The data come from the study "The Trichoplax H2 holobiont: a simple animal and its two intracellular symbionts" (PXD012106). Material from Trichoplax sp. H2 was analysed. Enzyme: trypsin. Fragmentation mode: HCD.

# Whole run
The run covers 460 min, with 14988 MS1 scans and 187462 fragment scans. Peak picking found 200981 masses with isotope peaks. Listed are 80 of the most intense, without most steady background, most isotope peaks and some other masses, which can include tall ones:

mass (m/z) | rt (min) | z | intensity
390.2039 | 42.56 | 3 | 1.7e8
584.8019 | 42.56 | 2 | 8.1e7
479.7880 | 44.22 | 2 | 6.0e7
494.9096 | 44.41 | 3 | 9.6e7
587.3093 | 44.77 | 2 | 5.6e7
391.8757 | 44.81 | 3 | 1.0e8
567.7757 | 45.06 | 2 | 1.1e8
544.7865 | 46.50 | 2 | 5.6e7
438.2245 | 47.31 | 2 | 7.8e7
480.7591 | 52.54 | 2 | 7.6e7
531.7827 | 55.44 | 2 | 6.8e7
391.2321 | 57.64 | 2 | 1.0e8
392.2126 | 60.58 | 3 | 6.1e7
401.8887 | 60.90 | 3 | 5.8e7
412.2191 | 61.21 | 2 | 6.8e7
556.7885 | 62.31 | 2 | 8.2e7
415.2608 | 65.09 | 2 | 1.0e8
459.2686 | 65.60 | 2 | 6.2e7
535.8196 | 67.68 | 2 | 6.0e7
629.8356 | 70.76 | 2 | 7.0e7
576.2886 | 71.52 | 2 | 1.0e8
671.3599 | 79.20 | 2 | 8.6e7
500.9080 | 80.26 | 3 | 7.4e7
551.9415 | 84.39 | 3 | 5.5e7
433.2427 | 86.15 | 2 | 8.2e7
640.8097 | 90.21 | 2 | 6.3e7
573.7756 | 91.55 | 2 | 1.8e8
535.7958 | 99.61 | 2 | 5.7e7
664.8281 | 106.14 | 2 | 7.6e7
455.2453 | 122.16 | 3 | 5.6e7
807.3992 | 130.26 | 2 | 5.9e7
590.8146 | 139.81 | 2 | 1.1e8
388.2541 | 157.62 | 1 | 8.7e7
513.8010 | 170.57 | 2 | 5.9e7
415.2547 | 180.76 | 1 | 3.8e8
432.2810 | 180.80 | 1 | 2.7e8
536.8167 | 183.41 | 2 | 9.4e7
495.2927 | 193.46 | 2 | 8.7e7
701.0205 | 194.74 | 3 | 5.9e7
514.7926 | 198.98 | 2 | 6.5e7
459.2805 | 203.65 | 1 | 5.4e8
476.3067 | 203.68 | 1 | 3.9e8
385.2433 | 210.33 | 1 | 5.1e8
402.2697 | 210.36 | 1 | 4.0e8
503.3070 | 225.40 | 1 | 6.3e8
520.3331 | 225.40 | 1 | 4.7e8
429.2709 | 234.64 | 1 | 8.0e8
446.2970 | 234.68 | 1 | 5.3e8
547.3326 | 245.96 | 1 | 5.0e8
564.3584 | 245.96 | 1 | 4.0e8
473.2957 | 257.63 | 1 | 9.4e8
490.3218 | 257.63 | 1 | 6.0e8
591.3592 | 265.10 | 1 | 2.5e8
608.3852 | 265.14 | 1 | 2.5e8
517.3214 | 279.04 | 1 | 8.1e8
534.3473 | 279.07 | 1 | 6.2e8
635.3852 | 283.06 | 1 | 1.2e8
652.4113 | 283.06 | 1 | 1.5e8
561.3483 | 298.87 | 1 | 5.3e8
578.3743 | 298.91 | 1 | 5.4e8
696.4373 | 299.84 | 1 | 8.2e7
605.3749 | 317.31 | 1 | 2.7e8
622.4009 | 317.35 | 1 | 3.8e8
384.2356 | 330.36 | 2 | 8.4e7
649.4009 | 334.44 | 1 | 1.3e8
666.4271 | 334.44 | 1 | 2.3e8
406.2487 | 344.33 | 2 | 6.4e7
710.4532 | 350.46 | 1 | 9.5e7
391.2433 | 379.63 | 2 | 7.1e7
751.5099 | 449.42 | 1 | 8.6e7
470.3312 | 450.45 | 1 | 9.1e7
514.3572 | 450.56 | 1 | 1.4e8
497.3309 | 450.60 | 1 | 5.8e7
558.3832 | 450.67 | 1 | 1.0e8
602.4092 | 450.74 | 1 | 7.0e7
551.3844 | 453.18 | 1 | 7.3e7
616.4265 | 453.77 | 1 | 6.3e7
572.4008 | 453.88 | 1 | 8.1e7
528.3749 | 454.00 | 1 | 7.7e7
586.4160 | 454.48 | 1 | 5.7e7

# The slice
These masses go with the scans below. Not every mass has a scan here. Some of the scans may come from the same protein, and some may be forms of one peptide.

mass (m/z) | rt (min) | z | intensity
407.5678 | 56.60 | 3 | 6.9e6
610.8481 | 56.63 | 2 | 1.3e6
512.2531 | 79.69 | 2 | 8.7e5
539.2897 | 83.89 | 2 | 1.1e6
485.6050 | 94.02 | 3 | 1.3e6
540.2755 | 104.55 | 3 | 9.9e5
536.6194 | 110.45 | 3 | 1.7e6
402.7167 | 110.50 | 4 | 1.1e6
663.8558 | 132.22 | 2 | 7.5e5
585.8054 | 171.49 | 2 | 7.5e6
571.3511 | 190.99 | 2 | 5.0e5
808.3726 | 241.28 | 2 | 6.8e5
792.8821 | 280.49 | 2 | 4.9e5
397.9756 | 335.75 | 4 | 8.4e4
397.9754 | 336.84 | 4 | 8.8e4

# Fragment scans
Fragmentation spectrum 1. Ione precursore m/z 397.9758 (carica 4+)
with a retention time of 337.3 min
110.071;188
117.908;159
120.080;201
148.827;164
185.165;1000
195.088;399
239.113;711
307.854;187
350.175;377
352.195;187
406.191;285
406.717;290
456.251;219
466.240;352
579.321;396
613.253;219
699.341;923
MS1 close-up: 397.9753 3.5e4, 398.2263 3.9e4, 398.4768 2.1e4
Peptide call: (-17.03)-QLAQSSTIVRYLAR 0.60
Peak assignments: 699.341 is b7

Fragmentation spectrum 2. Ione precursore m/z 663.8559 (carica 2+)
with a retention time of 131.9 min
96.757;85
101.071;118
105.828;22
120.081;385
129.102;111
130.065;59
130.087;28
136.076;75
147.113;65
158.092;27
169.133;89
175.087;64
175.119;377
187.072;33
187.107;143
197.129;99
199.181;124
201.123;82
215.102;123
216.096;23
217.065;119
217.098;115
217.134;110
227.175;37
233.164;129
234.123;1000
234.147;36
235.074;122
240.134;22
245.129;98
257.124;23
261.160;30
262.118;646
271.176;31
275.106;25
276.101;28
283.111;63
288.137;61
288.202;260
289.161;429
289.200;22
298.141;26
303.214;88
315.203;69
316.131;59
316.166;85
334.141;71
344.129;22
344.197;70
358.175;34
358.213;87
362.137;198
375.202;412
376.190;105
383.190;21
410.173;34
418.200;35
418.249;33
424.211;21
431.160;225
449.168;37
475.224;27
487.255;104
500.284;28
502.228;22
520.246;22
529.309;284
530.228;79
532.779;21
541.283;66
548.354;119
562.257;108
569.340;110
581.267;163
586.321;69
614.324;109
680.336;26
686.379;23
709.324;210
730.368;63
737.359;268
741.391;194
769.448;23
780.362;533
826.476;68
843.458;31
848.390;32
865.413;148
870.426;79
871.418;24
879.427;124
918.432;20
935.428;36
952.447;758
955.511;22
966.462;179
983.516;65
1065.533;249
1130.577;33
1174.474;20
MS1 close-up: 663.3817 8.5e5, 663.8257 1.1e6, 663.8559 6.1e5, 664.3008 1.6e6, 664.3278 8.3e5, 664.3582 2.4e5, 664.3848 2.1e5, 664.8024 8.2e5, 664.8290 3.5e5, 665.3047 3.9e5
Peptide call: VPFLEPDPEKR 0.99
Peak assignments: 175.119 is y1, 303.214 is y2, 529.309 is y4, 741.391 is y6, 870.426 is y7, 983.516 is y8, 1130.577 is y9, 614.324 is y10^2, 197.129 is b2, 344.197 is b3, 586.321 is b5, 158.092 is y1-17, 169.133 is a2, 120.081 is imm(F)
Apparently also in the isolation window: DVM(+15.99)SVAFSADNR, 2+, precursor 664.30. Ions: 215.102 is b2, 289.161 is y2, 362.137 is b3, 449.168 is b4, 475.224 is y4, 562.257 is y5, 709.324 is y6, 780.362 is y7, 879.427 is y8, 966.462 is y9

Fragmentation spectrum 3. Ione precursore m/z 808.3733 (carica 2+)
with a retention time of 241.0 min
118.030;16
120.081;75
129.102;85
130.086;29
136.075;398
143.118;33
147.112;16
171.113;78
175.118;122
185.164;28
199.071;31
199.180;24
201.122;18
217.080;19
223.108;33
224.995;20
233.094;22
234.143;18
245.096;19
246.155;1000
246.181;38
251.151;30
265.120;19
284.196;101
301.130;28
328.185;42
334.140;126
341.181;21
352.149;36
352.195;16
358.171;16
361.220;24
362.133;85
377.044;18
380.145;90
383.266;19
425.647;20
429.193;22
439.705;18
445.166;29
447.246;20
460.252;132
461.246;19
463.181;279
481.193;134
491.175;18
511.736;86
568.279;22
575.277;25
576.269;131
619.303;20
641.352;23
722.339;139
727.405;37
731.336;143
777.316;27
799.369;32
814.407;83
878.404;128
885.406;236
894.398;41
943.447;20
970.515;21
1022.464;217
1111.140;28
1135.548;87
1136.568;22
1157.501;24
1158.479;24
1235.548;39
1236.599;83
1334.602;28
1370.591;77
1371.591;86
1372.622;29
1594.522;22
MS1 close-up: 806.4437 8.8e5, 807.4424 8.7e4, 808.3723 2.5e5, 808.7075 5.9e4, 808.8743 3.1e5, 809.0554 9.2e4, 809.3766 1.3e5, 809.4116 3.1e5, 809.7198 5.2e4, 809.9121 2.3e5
Peptide call: (+42.01)-SSYTLHYFDVDAR 0.99
Peak assignments: 175.118 is y1, 246.155 is y2, 460.252 is y4, 575.277 is y5, 722.339 is y6, 885.406 is y7, 1022.464 is y8, 511.736 is y8^2, 1135.548 is y9, 568.279 is y9^2, 1236.599 is y10, 217.080 is b2, 380.145 is b3, 481.193 is b4, 731.336 is b6, 894.398 is b7, 1370.591 is b11, 199.071 is b2-18, 362.133 is b3-18, 463.181 is b4-18, 576.269 is b5-18, 352.149 is a3, 799.369 is precursor-18^2, 251.151 is internal LH, 265.120 is internal YT, 301.130 is internal HY, 352.195 is internal TLH, 120.081 is imm(F), 136.075 is imm(Y), 1371.591 is b11 M+1

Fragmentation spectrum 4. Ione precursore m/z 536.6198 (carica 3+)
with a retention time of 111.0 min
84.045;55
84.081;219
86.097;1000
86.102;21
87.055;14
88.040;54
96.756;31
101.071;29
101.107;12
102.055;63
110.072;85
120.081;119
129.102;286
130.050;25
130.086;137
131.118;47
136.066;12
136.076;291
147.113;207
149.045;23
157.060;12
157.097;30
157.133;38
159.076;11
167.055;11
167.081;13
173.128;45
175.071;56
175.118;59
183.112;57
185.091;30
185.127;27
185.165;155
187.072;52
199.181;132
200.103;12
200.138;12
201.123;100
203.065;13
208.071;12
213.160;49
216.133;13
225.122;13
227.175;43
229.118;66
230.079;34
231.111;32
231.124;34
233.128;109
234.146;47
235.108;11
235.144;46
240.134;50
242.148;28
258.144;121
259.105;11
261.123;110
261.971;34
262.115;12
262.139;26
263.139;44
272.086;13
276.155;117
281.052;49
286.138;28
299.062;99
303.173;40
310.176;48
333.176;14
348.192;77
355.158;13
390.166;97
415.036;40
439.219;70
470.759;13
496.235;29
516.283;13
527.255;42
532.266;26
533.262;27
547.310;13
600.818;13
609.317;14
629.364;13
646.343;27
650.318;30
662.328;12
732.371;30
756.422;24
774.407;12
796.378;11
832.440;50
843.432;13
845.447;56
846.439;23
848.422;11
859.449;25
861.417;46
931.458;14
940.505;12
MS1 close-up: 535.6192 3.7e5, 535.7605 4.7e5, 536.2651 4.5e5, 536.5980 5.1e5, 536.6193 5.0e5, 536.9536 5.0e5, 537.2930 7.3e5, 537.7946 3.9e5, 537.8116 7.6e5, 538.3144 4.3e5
Peptide call: DSSIKHPSLYAVYK 0.90
Peak assignments: 147.113 is y1, 310.176 is y2, 756.422 is y6, 940.505 is y8, 470.759 is y8^2, 203.065 is b2, 129.102 is y1-18, 130.086 is y1-17, 272.086 is b3-18, 650.318 is b6-18, 88.040 is a1, 175.071 is a2, 348.192 is internal LYA, 84.081 is imm(K-17), 86.097 is imm(L/I), 101.107 is imm(K), 110.072 is imm(H), 136.076 is imm(Y)

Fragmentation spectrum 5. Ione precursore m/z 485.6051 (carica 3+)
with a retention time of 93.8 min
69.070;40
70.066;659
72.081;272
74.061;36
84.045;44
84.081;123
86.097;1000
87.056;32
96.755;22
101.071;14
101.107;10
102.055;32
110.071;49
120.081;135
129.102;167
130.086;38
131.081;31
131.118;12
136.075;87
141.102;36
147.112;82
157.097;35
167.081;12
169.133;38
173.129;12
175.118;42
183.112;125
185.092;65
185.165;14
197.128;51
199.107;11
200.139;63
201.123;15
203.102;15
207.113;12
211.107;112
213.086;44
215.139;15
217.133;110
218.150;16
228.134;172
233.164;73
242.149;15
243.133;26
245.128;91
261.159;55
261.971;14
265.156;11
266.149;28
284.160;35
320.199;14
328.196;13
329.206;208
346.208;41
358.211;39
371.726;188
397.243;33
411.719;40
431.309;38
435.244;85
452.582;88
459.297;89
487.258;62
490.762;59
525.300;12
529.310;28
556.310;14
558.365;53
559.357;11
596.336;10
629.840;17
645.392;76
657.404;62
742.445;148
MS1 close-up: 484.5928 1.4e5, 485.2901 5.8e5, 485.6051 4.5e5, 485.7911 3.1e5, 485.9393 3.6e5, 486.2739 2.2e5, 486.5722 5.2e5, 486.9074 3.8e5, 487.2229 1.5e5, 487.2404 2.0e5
Compared with scan 2, the neutral mass is about 128.10 Da heavier. The peaks in common include scan 2's b2. Moved by the same mass: that scan's y2 to 431.309 (y3 here), y4 to 657.404 (y5 here).
Peptide call: VPFLEPDPEKRK 0.99
Peak assignments: 147.112 is y1, 74.061 is y1^2, 431.309 is y3, 657.404 is y5, 329.206 is y5^2, 435.244 is y7^2, 556.310 is y9^2, 629.840 is y10^2, 452.582 is y11^3, 197.128 is b2, 129.102 is y1-18, 130.086 is y1-17, 320.199 is y5-18^2, 490.762 is y8-18^2, 169.133 is a2, 185.092 is internal PD-28, 213.086 is internal PD, 215.139 is internal LE-28, 217.133 is internal PF-28, 233.164 is internal FL-28, 243.133 is internal LE, 245.128 is internal PF, 261.159 is internal FL, 358.211 is internal PFL, 487.258 is internal PFLE, 70.066 is imm(P), 72.081 is imm(V), 84.045 is imm(E-18), 84.081 is imm(K-17), 86.097 is imm(L/I), 101.107 is imm(K), 102.055 is imm(E), 120.081 is imm(F)

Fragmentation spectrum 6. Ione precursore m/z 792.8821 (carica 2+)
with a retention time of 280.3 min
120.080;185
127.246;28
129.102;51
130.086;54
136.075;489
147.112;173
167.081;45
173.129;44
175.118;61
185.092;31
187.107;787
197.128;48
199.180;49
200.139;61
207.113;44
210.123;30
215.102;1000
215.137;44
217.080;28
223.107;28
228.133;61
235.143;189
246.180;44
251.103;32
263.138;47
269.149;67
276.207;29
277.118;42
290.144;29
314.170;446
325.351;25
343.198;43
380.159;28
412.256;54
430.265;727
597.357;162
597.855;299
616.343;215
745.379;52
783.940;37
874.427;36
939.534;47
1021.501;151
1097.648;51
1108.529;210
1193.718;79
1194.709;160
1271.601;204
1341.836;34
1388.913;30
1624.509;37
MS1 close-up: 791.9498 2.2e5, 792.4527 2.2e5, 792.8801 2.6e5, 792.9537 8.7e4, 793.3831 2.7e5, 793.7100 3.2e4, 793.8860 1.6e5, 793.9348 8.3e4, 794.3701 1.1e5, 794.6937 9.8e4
Peptide call: DVVYSFEEWPSVK 0.99
Peak assignments: 147.112 is y1, 246.180 is y2, 430.265 is y4, 616.343 is y5, 745.379 is y6, 874.427 is y7, 1021.501 is y8, 1108.529 is y9, 1271.601 is y10, 215.102 is b2, 314.170 is b3, 129.102 is y1-18, 130.086 is y1-17, 412.256 is y4-18, 187.107 is a2, 167.081 is internal PS-18, 185.092 is internal PS, 223.107 is internal YS-28, 235.143 is internal VY-28, 251.103 is internal YS, 263.138 is internal VY, 277.118 is internal FE, 120.080 is imm(F), 136.075 is imm(Y)

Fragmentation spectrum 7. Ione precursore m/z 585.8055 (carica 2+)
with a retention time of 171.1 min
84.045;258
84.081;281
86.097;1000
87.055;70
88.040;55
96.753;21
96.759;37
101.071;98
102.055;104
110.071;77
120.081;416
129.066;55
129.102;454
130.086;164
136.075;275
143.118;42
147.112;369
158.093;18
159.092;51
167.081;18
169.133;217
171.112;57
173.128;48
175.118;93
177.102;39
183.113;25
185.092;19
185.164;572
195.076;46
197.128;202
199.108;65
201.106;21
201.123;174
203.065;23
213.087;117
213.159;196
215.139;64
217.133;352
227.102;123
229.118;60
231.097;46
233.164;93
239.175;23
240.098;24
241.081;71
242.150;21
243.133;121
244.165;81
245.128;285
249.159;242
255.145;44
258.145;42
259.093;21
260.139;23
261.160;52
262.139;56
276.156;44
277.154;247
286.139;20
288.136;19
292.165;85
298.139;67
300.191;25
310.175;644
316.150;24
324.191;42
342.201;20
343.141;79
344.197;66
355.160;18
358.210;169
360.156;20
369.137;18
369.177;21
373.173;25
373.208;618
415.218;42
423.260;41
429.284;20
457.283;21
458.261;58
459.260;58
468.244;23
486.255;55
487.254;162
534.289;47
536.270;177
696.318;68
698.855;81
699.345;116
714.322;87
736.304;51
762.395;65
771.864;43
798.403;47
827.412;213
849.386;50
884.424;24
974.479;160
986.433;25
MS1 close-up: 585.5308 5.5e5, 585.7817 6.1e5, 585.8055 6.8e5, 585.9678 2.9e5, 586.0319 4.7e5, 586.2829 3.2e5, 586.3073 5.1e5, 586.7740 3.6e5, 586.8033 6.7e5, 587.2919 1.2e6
Compared with scan 2, this peptide measures about 156.10 Da lighter. Recurring here: scan 2's b2 and b3. Moved by the same mass: that scan's y2 to 147.112 (y1 here), y4 to 373.208 (y3 here), y7 to 714.322 (y6 here), y8 to 827.412 (y7 here), y9 to 974.479 (y8 here).
Peptide call: VPFLEPDPEK 0.99
Peak assignments: 147.112 is y1, 276.156 is y2, 373.208 is y3, 714.322 is y6, 827.412 is y7, 974.479 is y8, 536.270 is y9^2, 197.128 is b2, 344.197 is b3, 457.283 is b4, 798.403 is b7, 129.102 is y1-18, 130.086 is y1-17, 258.145 is y2-18, 696.318 is y6-18, 169.133 is a2, 429.284 is a4, 358.210 is internal PFL, 487.254 is internal PFLE, 84.045 is imm(E-18), 84.081 is imm(K-17), 86.097 is imm(L/I), 88.040 is imm(D), 102.055 is imm(E), 120.081 is imm(F)

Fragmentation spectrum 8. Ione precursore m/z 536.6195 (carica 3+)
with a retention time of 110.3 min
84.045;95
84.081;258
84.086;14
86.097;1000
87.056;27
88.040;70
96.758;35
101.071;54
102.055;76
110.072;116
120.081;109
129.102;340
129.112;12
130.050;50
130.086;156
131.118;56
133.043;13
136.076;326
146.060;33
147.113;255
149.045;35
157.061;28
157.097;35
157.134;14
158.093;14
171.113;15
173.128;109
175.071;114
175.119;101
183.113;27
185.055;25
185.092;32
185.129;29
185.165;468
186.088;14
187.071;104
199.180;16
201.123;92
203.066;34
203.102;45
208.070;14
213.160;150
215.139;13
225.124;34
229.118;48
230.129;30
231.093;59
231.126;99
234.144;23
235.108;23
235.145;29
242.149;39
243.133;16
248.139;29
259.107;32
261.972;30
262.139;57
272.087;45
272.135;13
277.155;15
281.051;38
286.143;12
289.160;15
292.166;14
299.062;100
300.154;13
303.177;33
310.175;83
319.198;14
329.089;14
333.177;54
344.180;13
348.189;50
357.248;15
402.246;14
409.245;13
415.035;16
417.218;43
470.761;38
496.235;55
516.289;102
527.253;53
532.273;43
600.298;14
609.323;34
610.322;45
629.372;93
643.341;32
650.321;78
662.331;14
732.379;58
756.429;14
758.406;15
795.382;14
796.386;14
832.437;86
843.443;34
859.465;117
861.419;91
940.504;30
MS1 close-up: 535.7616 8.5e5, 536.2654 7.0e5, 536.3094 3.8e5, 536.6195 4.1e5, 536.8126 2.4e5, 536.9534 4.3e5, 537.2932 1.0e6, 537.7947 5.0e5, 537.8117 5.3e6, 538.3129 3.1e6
The same precursor as scan 4. Recurring here: that scan's b2, y1, y2, y6, y8 and y8^2.
Peptide call: DSSIKHPSLYAVYK 0.99
Peak assignments: 147.113 is y1, 310.175 is y2, 409.245 is y3, 643.341 is y5, 756.429 is y6, 940.504 is y8, 470.761 is y8^2, 203.066 is b2, 600.298 is b11^2, 129.102 is y1-18, 130.086 is y1-17, 292.166 is y2-18, 185.055 is b2-18, 272.087 is b3-18, 650.321 is b6-18, 88.040 is a1, 175.071 is a2, 348.189 is internal LYA, 532.273 is internal PSLYA, 84.081 is imm(K-17), 86.097 is imm(L/I), 110.072 is imm(H), 136.076 is imm(Y)

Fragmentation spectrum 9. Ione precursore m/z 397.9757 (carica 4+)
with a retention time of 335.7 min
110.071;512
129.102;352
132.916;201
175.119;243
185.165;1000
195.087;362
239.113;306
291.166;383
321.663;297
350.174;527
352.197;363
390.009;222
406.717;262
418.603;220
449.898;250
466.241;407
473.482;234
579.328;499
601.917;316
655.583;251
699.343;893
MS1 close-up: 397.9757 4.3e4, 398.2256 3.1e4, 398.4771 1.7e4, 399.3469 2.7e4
Peptide call: (-17.03)-QLAQSSTIVRYLAR 0.60
Peak assignments: 175.119 is y1, 699.343 is b7

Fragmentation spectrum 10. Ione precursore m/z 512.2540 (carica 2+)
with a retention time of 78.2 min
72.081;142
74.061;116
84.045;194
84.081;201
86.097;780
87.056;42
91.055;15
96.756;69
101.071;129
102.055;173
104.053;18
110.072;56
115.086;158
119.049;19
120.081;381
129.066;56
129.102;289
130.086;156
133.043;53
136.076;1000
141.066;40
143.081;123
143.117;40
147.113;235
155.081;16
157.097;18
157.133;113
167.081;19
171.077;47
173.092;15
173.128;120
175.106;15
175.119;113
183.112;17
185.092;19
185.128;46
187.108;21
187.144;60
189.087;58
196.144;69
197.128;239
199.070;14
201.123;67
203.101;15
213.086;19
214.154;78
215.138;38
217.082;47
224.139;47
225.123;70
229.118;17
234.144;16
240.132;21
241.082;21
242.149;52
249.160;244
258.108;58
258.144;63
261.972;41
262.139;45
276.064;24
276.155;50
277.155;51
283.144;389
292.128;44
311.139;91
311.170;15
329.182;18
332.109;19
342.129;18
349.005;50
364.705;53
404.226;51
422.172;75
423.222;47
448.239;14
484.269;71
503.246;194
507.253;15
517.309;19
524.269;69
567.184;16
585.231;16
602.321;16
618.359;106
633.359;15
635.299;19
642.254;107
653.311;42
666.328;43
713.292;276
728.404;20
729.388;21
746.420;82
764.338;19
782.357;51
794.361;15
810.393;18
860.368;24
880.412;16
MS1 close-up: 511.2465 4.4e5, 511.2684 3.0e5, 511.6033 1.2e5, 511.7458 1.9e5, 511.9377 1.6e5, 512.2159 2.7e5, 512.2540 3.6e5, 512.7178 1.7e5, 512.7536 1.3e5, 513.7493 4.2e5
Peptide call: QLEETFEK 0.99
Peak assignments: 147.113 is y1, 276.155 is y2, 423.222 is y3, 524.269 is y4, 653.311 is y5, 782.357 is y6, 242.149 is b2, 129.102 is y1-18, 130.086 is y1-17, 258.144 is y2-18, 635.299 is y5-18, 764.338 is y6-18, 224.139 is b2-18, 225.123 is b2-17, 860.368 is b7-17, 101.071 is a1, 214.154 is a2, 503.246 is precursor-18^2, 74.061 is imm(T), 84.045 is imm(E-18), 84.081 is imm(K-17), 86.097 is imm(L/I), 102.055 is imm(E), 120.081 is imm(F)
Apparently also in the isolation window: YFAGYC(+57.02)DK, 2+, precursor 512.22. Ions: 262.139 is y2, 311.139 is b2, 422.172 is y3, 585.231 is y4, 642.254 is y5, 713.292 is y6

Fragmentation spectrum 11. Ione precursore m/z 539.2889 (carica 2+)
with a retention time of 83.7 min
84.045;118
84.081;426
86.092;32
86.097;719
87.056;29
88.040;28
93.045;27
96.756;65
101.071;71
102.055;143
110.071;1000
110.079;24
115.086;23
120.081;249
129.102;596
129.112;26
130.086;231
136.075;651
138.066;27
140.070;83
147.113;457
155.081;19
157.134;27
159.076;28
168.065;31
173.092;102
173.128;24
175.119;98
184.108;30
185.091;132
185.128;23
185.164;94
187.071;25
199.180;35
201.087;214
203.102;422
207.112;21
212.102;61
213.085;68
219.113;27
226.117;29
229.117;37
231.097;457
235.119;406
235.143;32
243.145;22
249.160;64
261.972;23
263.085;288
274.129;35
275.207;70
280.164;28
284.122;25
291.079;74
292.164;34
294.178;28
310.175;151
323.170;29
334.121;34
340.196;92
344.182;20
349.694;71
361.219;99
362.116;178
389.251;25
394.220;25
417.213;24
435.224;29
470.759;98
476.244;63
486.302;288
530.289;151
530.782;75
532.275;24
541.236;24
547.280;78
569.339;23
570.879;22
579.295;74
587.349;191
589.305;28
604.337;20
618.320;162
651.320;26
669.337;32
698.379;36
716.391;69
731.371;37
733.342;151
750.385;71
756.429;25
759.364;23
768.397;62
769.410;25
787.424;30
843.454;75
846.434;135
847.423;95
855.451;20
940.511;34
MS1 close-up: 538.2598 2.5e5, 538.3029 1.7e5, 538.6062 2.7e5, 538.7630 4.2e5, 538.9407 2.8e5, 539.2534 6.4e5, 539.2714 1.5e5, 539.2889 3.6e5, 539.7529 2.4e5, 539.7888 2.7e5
Against scan 8, the neutral mass is about 530.27 Da lighter. The peaks in common include that scan's y1, y2, y6, y8 and y8^2.
Peptide call: HPSLYAVYK 0.99
Peak assignments: 147.113 is y1, 310.175 is y2, 756.429 is y6, 843.454 is y7, 940.511 is y8, 470.759 is y8^2, 235.119 is b2, 669.337 is b6, 768.397 is b7, 129.102 is y1-18, 130.086 is y1-17, 292.164 is y2-18, 651.320 is b6-18, 750.385 is b7-18, 530.289 is precursor-18^2, 530.782 is precursor-17^2, 435.224 is internal SLYA, 532.275 is internal PSLYA, 84.081 is imm(K-17), 86.097 is imm(L/I), 110.071 is imm(H), 136.075 is imm(Y)

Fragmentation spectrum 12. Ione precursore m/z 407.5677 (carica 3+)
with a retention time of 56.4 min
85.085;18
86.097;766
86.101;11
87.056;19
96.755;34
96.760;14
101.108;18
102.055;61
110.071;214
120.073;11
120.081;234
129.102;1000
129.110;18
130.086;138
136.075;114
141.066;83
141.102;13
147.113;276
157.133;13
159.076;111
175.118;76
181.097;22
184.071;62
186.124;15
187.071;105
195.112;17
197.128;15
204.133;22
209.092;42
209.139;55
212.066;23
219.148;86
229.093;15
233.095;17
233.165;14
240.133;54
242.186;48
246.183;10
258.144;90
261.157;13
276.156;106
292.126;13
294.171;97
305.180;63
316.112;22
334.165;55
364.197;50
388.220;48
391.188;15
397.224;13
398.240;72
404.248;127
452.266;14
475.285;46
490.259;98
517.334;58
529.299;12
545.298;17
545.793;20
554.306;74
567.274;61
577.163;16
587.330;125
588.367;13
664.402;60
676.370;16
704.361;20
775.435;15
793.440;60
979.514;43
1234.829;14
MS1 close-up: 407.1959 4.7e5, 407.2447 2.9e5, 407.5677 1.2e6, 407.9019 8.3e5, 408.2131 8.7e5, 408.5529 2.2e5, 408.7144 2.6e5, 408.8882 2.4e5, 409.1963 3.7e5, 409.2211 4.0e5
Peptide call: IKGEEFIKEK 0.99
Peak assignments: 147.113 is y1, 276.156 is y2, 404.248 is y3, 517.334 is y4, 664.402 is y5, 793.440 is y6, 397.224 is y6^2, 979.514 is y8, 490.259 is y8^2, 554.306 is y9^2, 242.186 is b2, 704.361 is b6, 129.102 is y1-18, 130.086 is y1-17, 258.144 is y2-18, 775.435 is y6-18, 388.220 is y6-18^2, 545.298 is y9-18^2, 545.793 is y9-17^2, 141.102 is b3-18^2, 676.370 is a6, 159.076 is internal GE-28, 186.124 is internal KG, 187.071 is internal GE, 316.112 is internal GEE, 86.097 is imm(L/I), 101.108 is imm(K), 102.055 is imm(E), 120.081 is imm(F)

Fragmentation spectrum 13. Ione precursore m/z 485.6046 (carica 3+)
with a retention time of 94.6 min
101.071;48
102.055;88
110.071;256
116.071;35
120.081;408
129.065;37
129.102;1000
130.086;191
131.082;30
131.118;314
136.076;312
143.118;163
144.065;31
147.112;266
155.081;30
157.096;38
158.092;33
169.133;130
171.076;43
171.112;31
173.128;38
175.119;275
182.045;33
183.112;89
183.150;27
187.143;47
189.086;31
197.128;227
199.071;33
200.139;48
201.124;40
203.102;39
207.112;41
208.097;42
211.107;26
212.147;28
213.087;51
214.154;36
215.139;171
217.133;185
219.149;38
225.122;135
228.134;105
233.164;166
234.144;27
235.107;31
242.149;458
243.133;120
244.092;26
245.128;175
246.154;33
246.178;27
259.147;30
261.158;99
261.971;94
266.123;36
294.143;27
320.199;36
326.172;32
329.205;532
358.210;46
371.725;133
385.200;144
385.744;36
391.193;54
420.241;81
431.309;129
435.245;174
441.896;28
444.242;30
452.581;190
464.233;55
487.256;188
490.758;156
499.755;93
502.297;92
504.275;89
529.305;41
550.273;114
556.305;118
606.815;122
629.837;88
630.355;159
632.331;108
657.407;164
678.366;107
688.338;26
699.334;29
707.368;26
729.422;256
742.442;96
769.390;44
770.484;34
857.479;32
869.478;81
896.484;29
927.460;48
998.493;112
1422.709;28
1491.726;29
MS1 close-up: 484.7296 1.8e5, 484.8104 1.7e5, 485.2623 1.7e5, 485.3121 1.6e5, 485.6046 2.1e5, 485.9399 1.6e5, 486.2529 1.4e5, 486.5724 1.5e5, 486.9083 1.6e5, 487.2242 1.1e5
Same precursor as scan 5. Shared peaks include that scan's y1, y3, y5, y5^2, y7^2, y9^2, y10^2 and y11^3.
Peptide call: VPFLEPDPEKRK 0.99
Peak assignments: 147.112 is y1, 431.309 is y3, 657.407 is y5, 329.205 is y5^2, 869.478 is y7, 435.245 is y7^2, 556.305 is y9^2, 629.837 is y10^2, 678.366 is y11^2, 452.581 is y11^3, 197.128 is b2, 129.102 is y1-18, 130.086 is y1-17, 320.199 is y5-18^2, 490.758 is y8-18^2, 169.133 is a2, 358.210 is internal PFL, 487.256 is internal PFLE, 699.334 is internal PFLEPD, 102.055 is imm(E), 120.081 is imm(F)
Apparently also in the isolation window: IQVQVVER, 2+, precursor 485.79. Ions: 175.119 is y1, 242.149 is b2, 502.297 is y4, 630.355 is y5, 729.422 is y6, 857.479 is y7

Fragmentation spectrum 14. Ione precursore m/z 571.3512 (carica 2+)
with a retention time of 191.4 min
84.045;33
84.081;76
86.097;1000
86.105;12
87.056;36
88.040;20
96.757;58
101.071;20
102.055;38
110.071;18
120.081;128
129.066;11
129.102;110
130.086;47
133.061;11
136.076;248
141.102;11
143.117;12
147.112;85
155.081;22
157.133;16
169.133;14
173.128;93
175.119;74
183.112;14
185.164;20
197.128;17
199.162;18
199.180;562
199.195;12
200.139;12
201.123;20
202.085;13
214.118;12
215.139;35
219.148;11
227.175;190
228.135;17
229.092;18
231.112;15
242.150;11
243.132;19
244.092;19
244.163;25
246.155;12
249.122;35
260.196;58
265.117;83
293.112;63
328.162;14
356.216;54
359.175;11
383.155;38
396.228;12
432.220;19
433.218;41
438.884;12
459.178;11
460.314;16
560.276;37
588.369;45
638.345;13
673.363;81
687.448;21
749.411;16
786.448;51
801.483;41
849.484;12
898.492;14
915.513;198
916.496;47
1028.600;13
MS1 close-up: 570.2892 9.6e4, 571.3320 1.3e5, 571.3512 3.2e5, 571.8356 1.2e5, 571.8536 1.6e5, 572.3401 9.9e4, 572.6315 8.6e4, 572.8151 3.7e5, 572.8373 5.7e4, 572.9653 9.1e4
Peptide call: LINNVQSLLK 0.99
Peak assignments: 147.112 is y1, 260.196 is y2, 460.314 is y4, 588.369 is y5, 687.448 is y6, 801.483 is y7, 915.513 is y8, 1028.600 is y9, 227.175 is b2, 129.102 is y1-18, 130.086 is y1-17, 898.492 is y8-17, 199.180 is a2, 173.128 is internal SL-28, 183.112 is internal SL-18, 200.139 is internal IN-28, 201.123 is internal SL, 214.118 is internal NV, 228.135 is internal IN, 229.092 is internal NN, 328.162 is internal NNV, 84.045 is imm(Q-17), 84.081 is imm(K-17), 86.097 is imm(L/I), 87.056 is imm(N), 101.071 is imm(Q)

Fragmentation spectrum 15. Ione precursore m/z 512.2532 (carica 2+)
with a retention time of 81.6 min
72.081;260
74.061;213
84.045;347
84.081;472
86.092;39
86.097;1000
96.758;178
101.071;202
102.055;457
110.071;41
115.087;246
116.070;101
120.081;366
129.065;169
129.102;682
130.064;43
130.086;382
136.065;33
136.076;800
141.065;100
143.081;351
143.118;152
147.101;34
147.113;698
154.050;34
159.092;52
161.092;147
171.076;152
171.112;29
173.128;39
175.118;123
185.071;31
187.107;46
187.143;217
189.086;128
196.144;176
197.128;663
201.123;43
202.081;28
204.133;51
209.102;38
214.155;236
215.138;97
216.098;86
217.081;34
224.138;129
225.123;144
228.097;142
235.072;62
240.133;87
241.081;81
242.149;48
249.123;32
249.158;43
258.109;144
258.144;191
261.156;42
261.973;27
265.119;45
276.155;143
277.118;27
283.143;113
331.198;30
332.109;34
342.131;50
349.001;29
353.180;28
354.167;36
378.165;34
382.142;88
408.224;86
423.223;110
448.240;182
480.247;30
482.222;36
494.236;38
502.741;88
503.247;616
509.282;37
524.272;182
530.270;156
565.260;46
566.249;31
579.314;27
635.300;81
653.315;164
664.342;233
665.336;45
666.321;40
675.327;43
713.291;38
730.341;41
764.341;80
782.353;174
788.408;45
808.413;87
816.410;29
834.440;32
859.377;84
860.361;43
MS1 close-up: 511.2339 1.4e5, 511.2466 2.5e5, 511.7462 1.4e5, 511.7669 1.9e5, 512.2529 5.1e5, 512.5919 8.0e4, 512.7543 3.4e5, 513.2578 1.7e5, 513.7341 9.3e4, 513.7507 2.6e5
The same precursor as scan 10, but 3 min later. Shared peaks include scan 10's b2, y1, y2, y3, y4, y5 and y6.
Peptide call: QLEETFEK 0.99
Peak assignments: 147.113 is y1, 276.155 is y2, 423.223 is y3, 524.272 is y4, 653.315 is y5, 782.353 is y6, 242.149 is b2, 129.102 is y1-18, 130.086 is y1-17, 258.144 is y2-18, 635.300 is y5-18, 764.341 is y6-18, 224.138 is b2-18, 225.123 is b2-17, 353.180 is b3-18, 354.167 is b3-17, 482.222 is b4-18, 730.341 is b6-18, 859.377 is b7-18, 860.361 is b7-17, 101.071 is a1, 214.155 is a2, 503.247 is precursor-18^2, 378.165 is internal ETF, 74.061 is imm(T), 84.045 is imm(E-18), 84.081 is imm(K-17), 86.097 is imm(L/I), 102.055 is imm(E), 120.081 is imm(F)

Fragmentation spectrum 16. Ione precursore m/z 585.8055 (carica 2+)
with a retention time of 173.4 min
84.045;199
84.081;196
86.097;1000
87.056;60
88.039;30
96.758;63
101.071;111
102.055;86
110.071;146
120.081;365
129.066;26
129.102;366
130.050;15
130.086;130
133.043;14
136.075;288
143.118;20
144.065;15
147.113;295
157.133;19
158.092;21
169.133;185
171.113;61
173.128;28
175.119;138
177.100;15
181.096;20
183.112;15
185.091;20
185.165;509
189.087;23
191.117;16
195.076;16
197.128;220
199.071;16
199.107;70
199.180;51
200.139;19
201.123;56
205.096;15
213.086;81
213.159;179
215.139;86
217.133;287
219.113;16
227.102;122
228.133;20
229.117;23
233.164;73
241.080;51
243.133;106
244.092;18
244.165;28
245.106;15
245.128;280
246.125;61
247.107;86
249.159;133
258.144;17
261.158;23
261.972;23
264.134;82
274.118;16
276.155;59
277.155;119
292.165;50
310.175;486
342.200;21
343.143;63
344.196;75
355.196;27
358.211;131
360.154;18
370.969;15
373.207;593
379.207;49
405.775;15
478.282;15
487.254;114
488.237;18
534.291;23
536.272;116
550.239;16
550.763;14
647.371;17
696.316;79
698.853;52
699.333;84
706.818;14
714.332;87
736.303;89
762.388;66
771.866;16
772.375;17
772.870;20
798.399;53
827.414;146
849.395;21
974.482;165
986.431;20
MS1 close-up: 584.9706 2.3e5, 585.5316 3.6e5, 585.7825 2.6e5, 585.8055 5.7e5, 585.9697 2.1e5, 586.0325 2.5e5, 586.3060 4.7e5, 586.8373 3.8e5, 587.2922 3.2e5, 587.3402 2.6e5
The same precursor as scan 7, but 2 min later. Recurring here: that scan's b7, y1, y2, y3, y6, y7, y8 and y9^2.
Peptide call: VPFLEPDPEK 0.99
Peak assignments: 147.113 is y1, 276.155 is y2, 373.207 is y3, 488.237 is y4, 714.332 is y6, 827.414 is y7, 974.482 is y8, 536.272 is y9^2, 197.128 is b2, 344.196 is b3, 798.399 is b7, 129.102 is y1-18, 130.086 is y1-17, 258.144 is y2-18, 355.196 is y3-18, 696.316 is y6-18, 169.133 is a2, 358.211 is internal PFL, 487.254 is internal PFLE, 699.333 is internal PFLEPD, 84.045 is imm(E-18), 84.081 is imm(K-17), 86.097 is imm(L/I), 88.039 is imm(D), 102.055 is imm(E), 120.081 is imm(F)

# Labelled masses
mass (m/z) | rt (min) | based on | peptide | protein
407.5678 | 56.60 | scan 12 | IKGEEFIKEK | glutathione transferase (B3RU75)
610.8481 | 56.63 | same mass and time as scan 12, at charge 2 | IKGEEFIKEK | glutathione transferase (B3RU75)
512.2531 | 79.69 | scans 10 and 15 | QLEETFEK | glutathione transferase (B3RU75)
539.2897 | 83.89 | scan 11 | HPSLYAVYK | glutathione transferase (B3RU75)
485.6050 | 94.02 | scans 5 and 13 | VPFLEPDPEKRK | glutathione transferase (B3RU75)
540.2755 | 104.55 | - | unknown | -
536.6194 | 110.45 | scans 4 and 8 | DSSIKHPSLYAVYK | glutathione transferase (B3RU75)
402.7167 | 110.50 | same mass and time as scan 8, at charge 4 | DSSIKHPSLYAVYK | glutathione transferase (B3RU75)
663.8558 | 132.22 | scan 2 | VPFLEPDPEKR | glutathione transferase (B3RU75)
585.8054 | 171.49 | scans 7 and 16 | VPFLEPDPEK | glutathione transferase (B3RU75)
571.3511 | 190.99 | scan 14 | LINNVQSLLK | glutathione transferase (B3RU75)
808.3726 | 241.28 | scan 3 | (+42.01)-SSYTLHYFDVDAR | glutathione transferase (B3RU75)
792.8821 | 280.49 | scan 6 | DVVYSFEEWPSVK | glutathione transferase (B3RU75)
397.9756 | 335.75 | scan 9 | (-17.03)-QLAQSSTIVRYLAR (uncertain) | glutathione transferase (B3RU75), if the peptide is right
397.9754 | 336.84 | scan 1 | (-17.03)-QLAQSSTIVRYLAR (uncertain) | glutathione transferase (B3RU75), if the peptide is right

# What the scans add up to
- Scans 2, 3, 4, 5, 6, 7, 8, 10, 11, 12, 13, 14, 15 and 16: 10 peptides of glutathione transferase (TRIADDRAFT_63816, B3RU75, Trichoplax adhaerens). These scans cover residues 2-14, 31-43, 108-129, 136-143 and 165-188 of its 208 residues. Scans 1 and 9 may belong here too.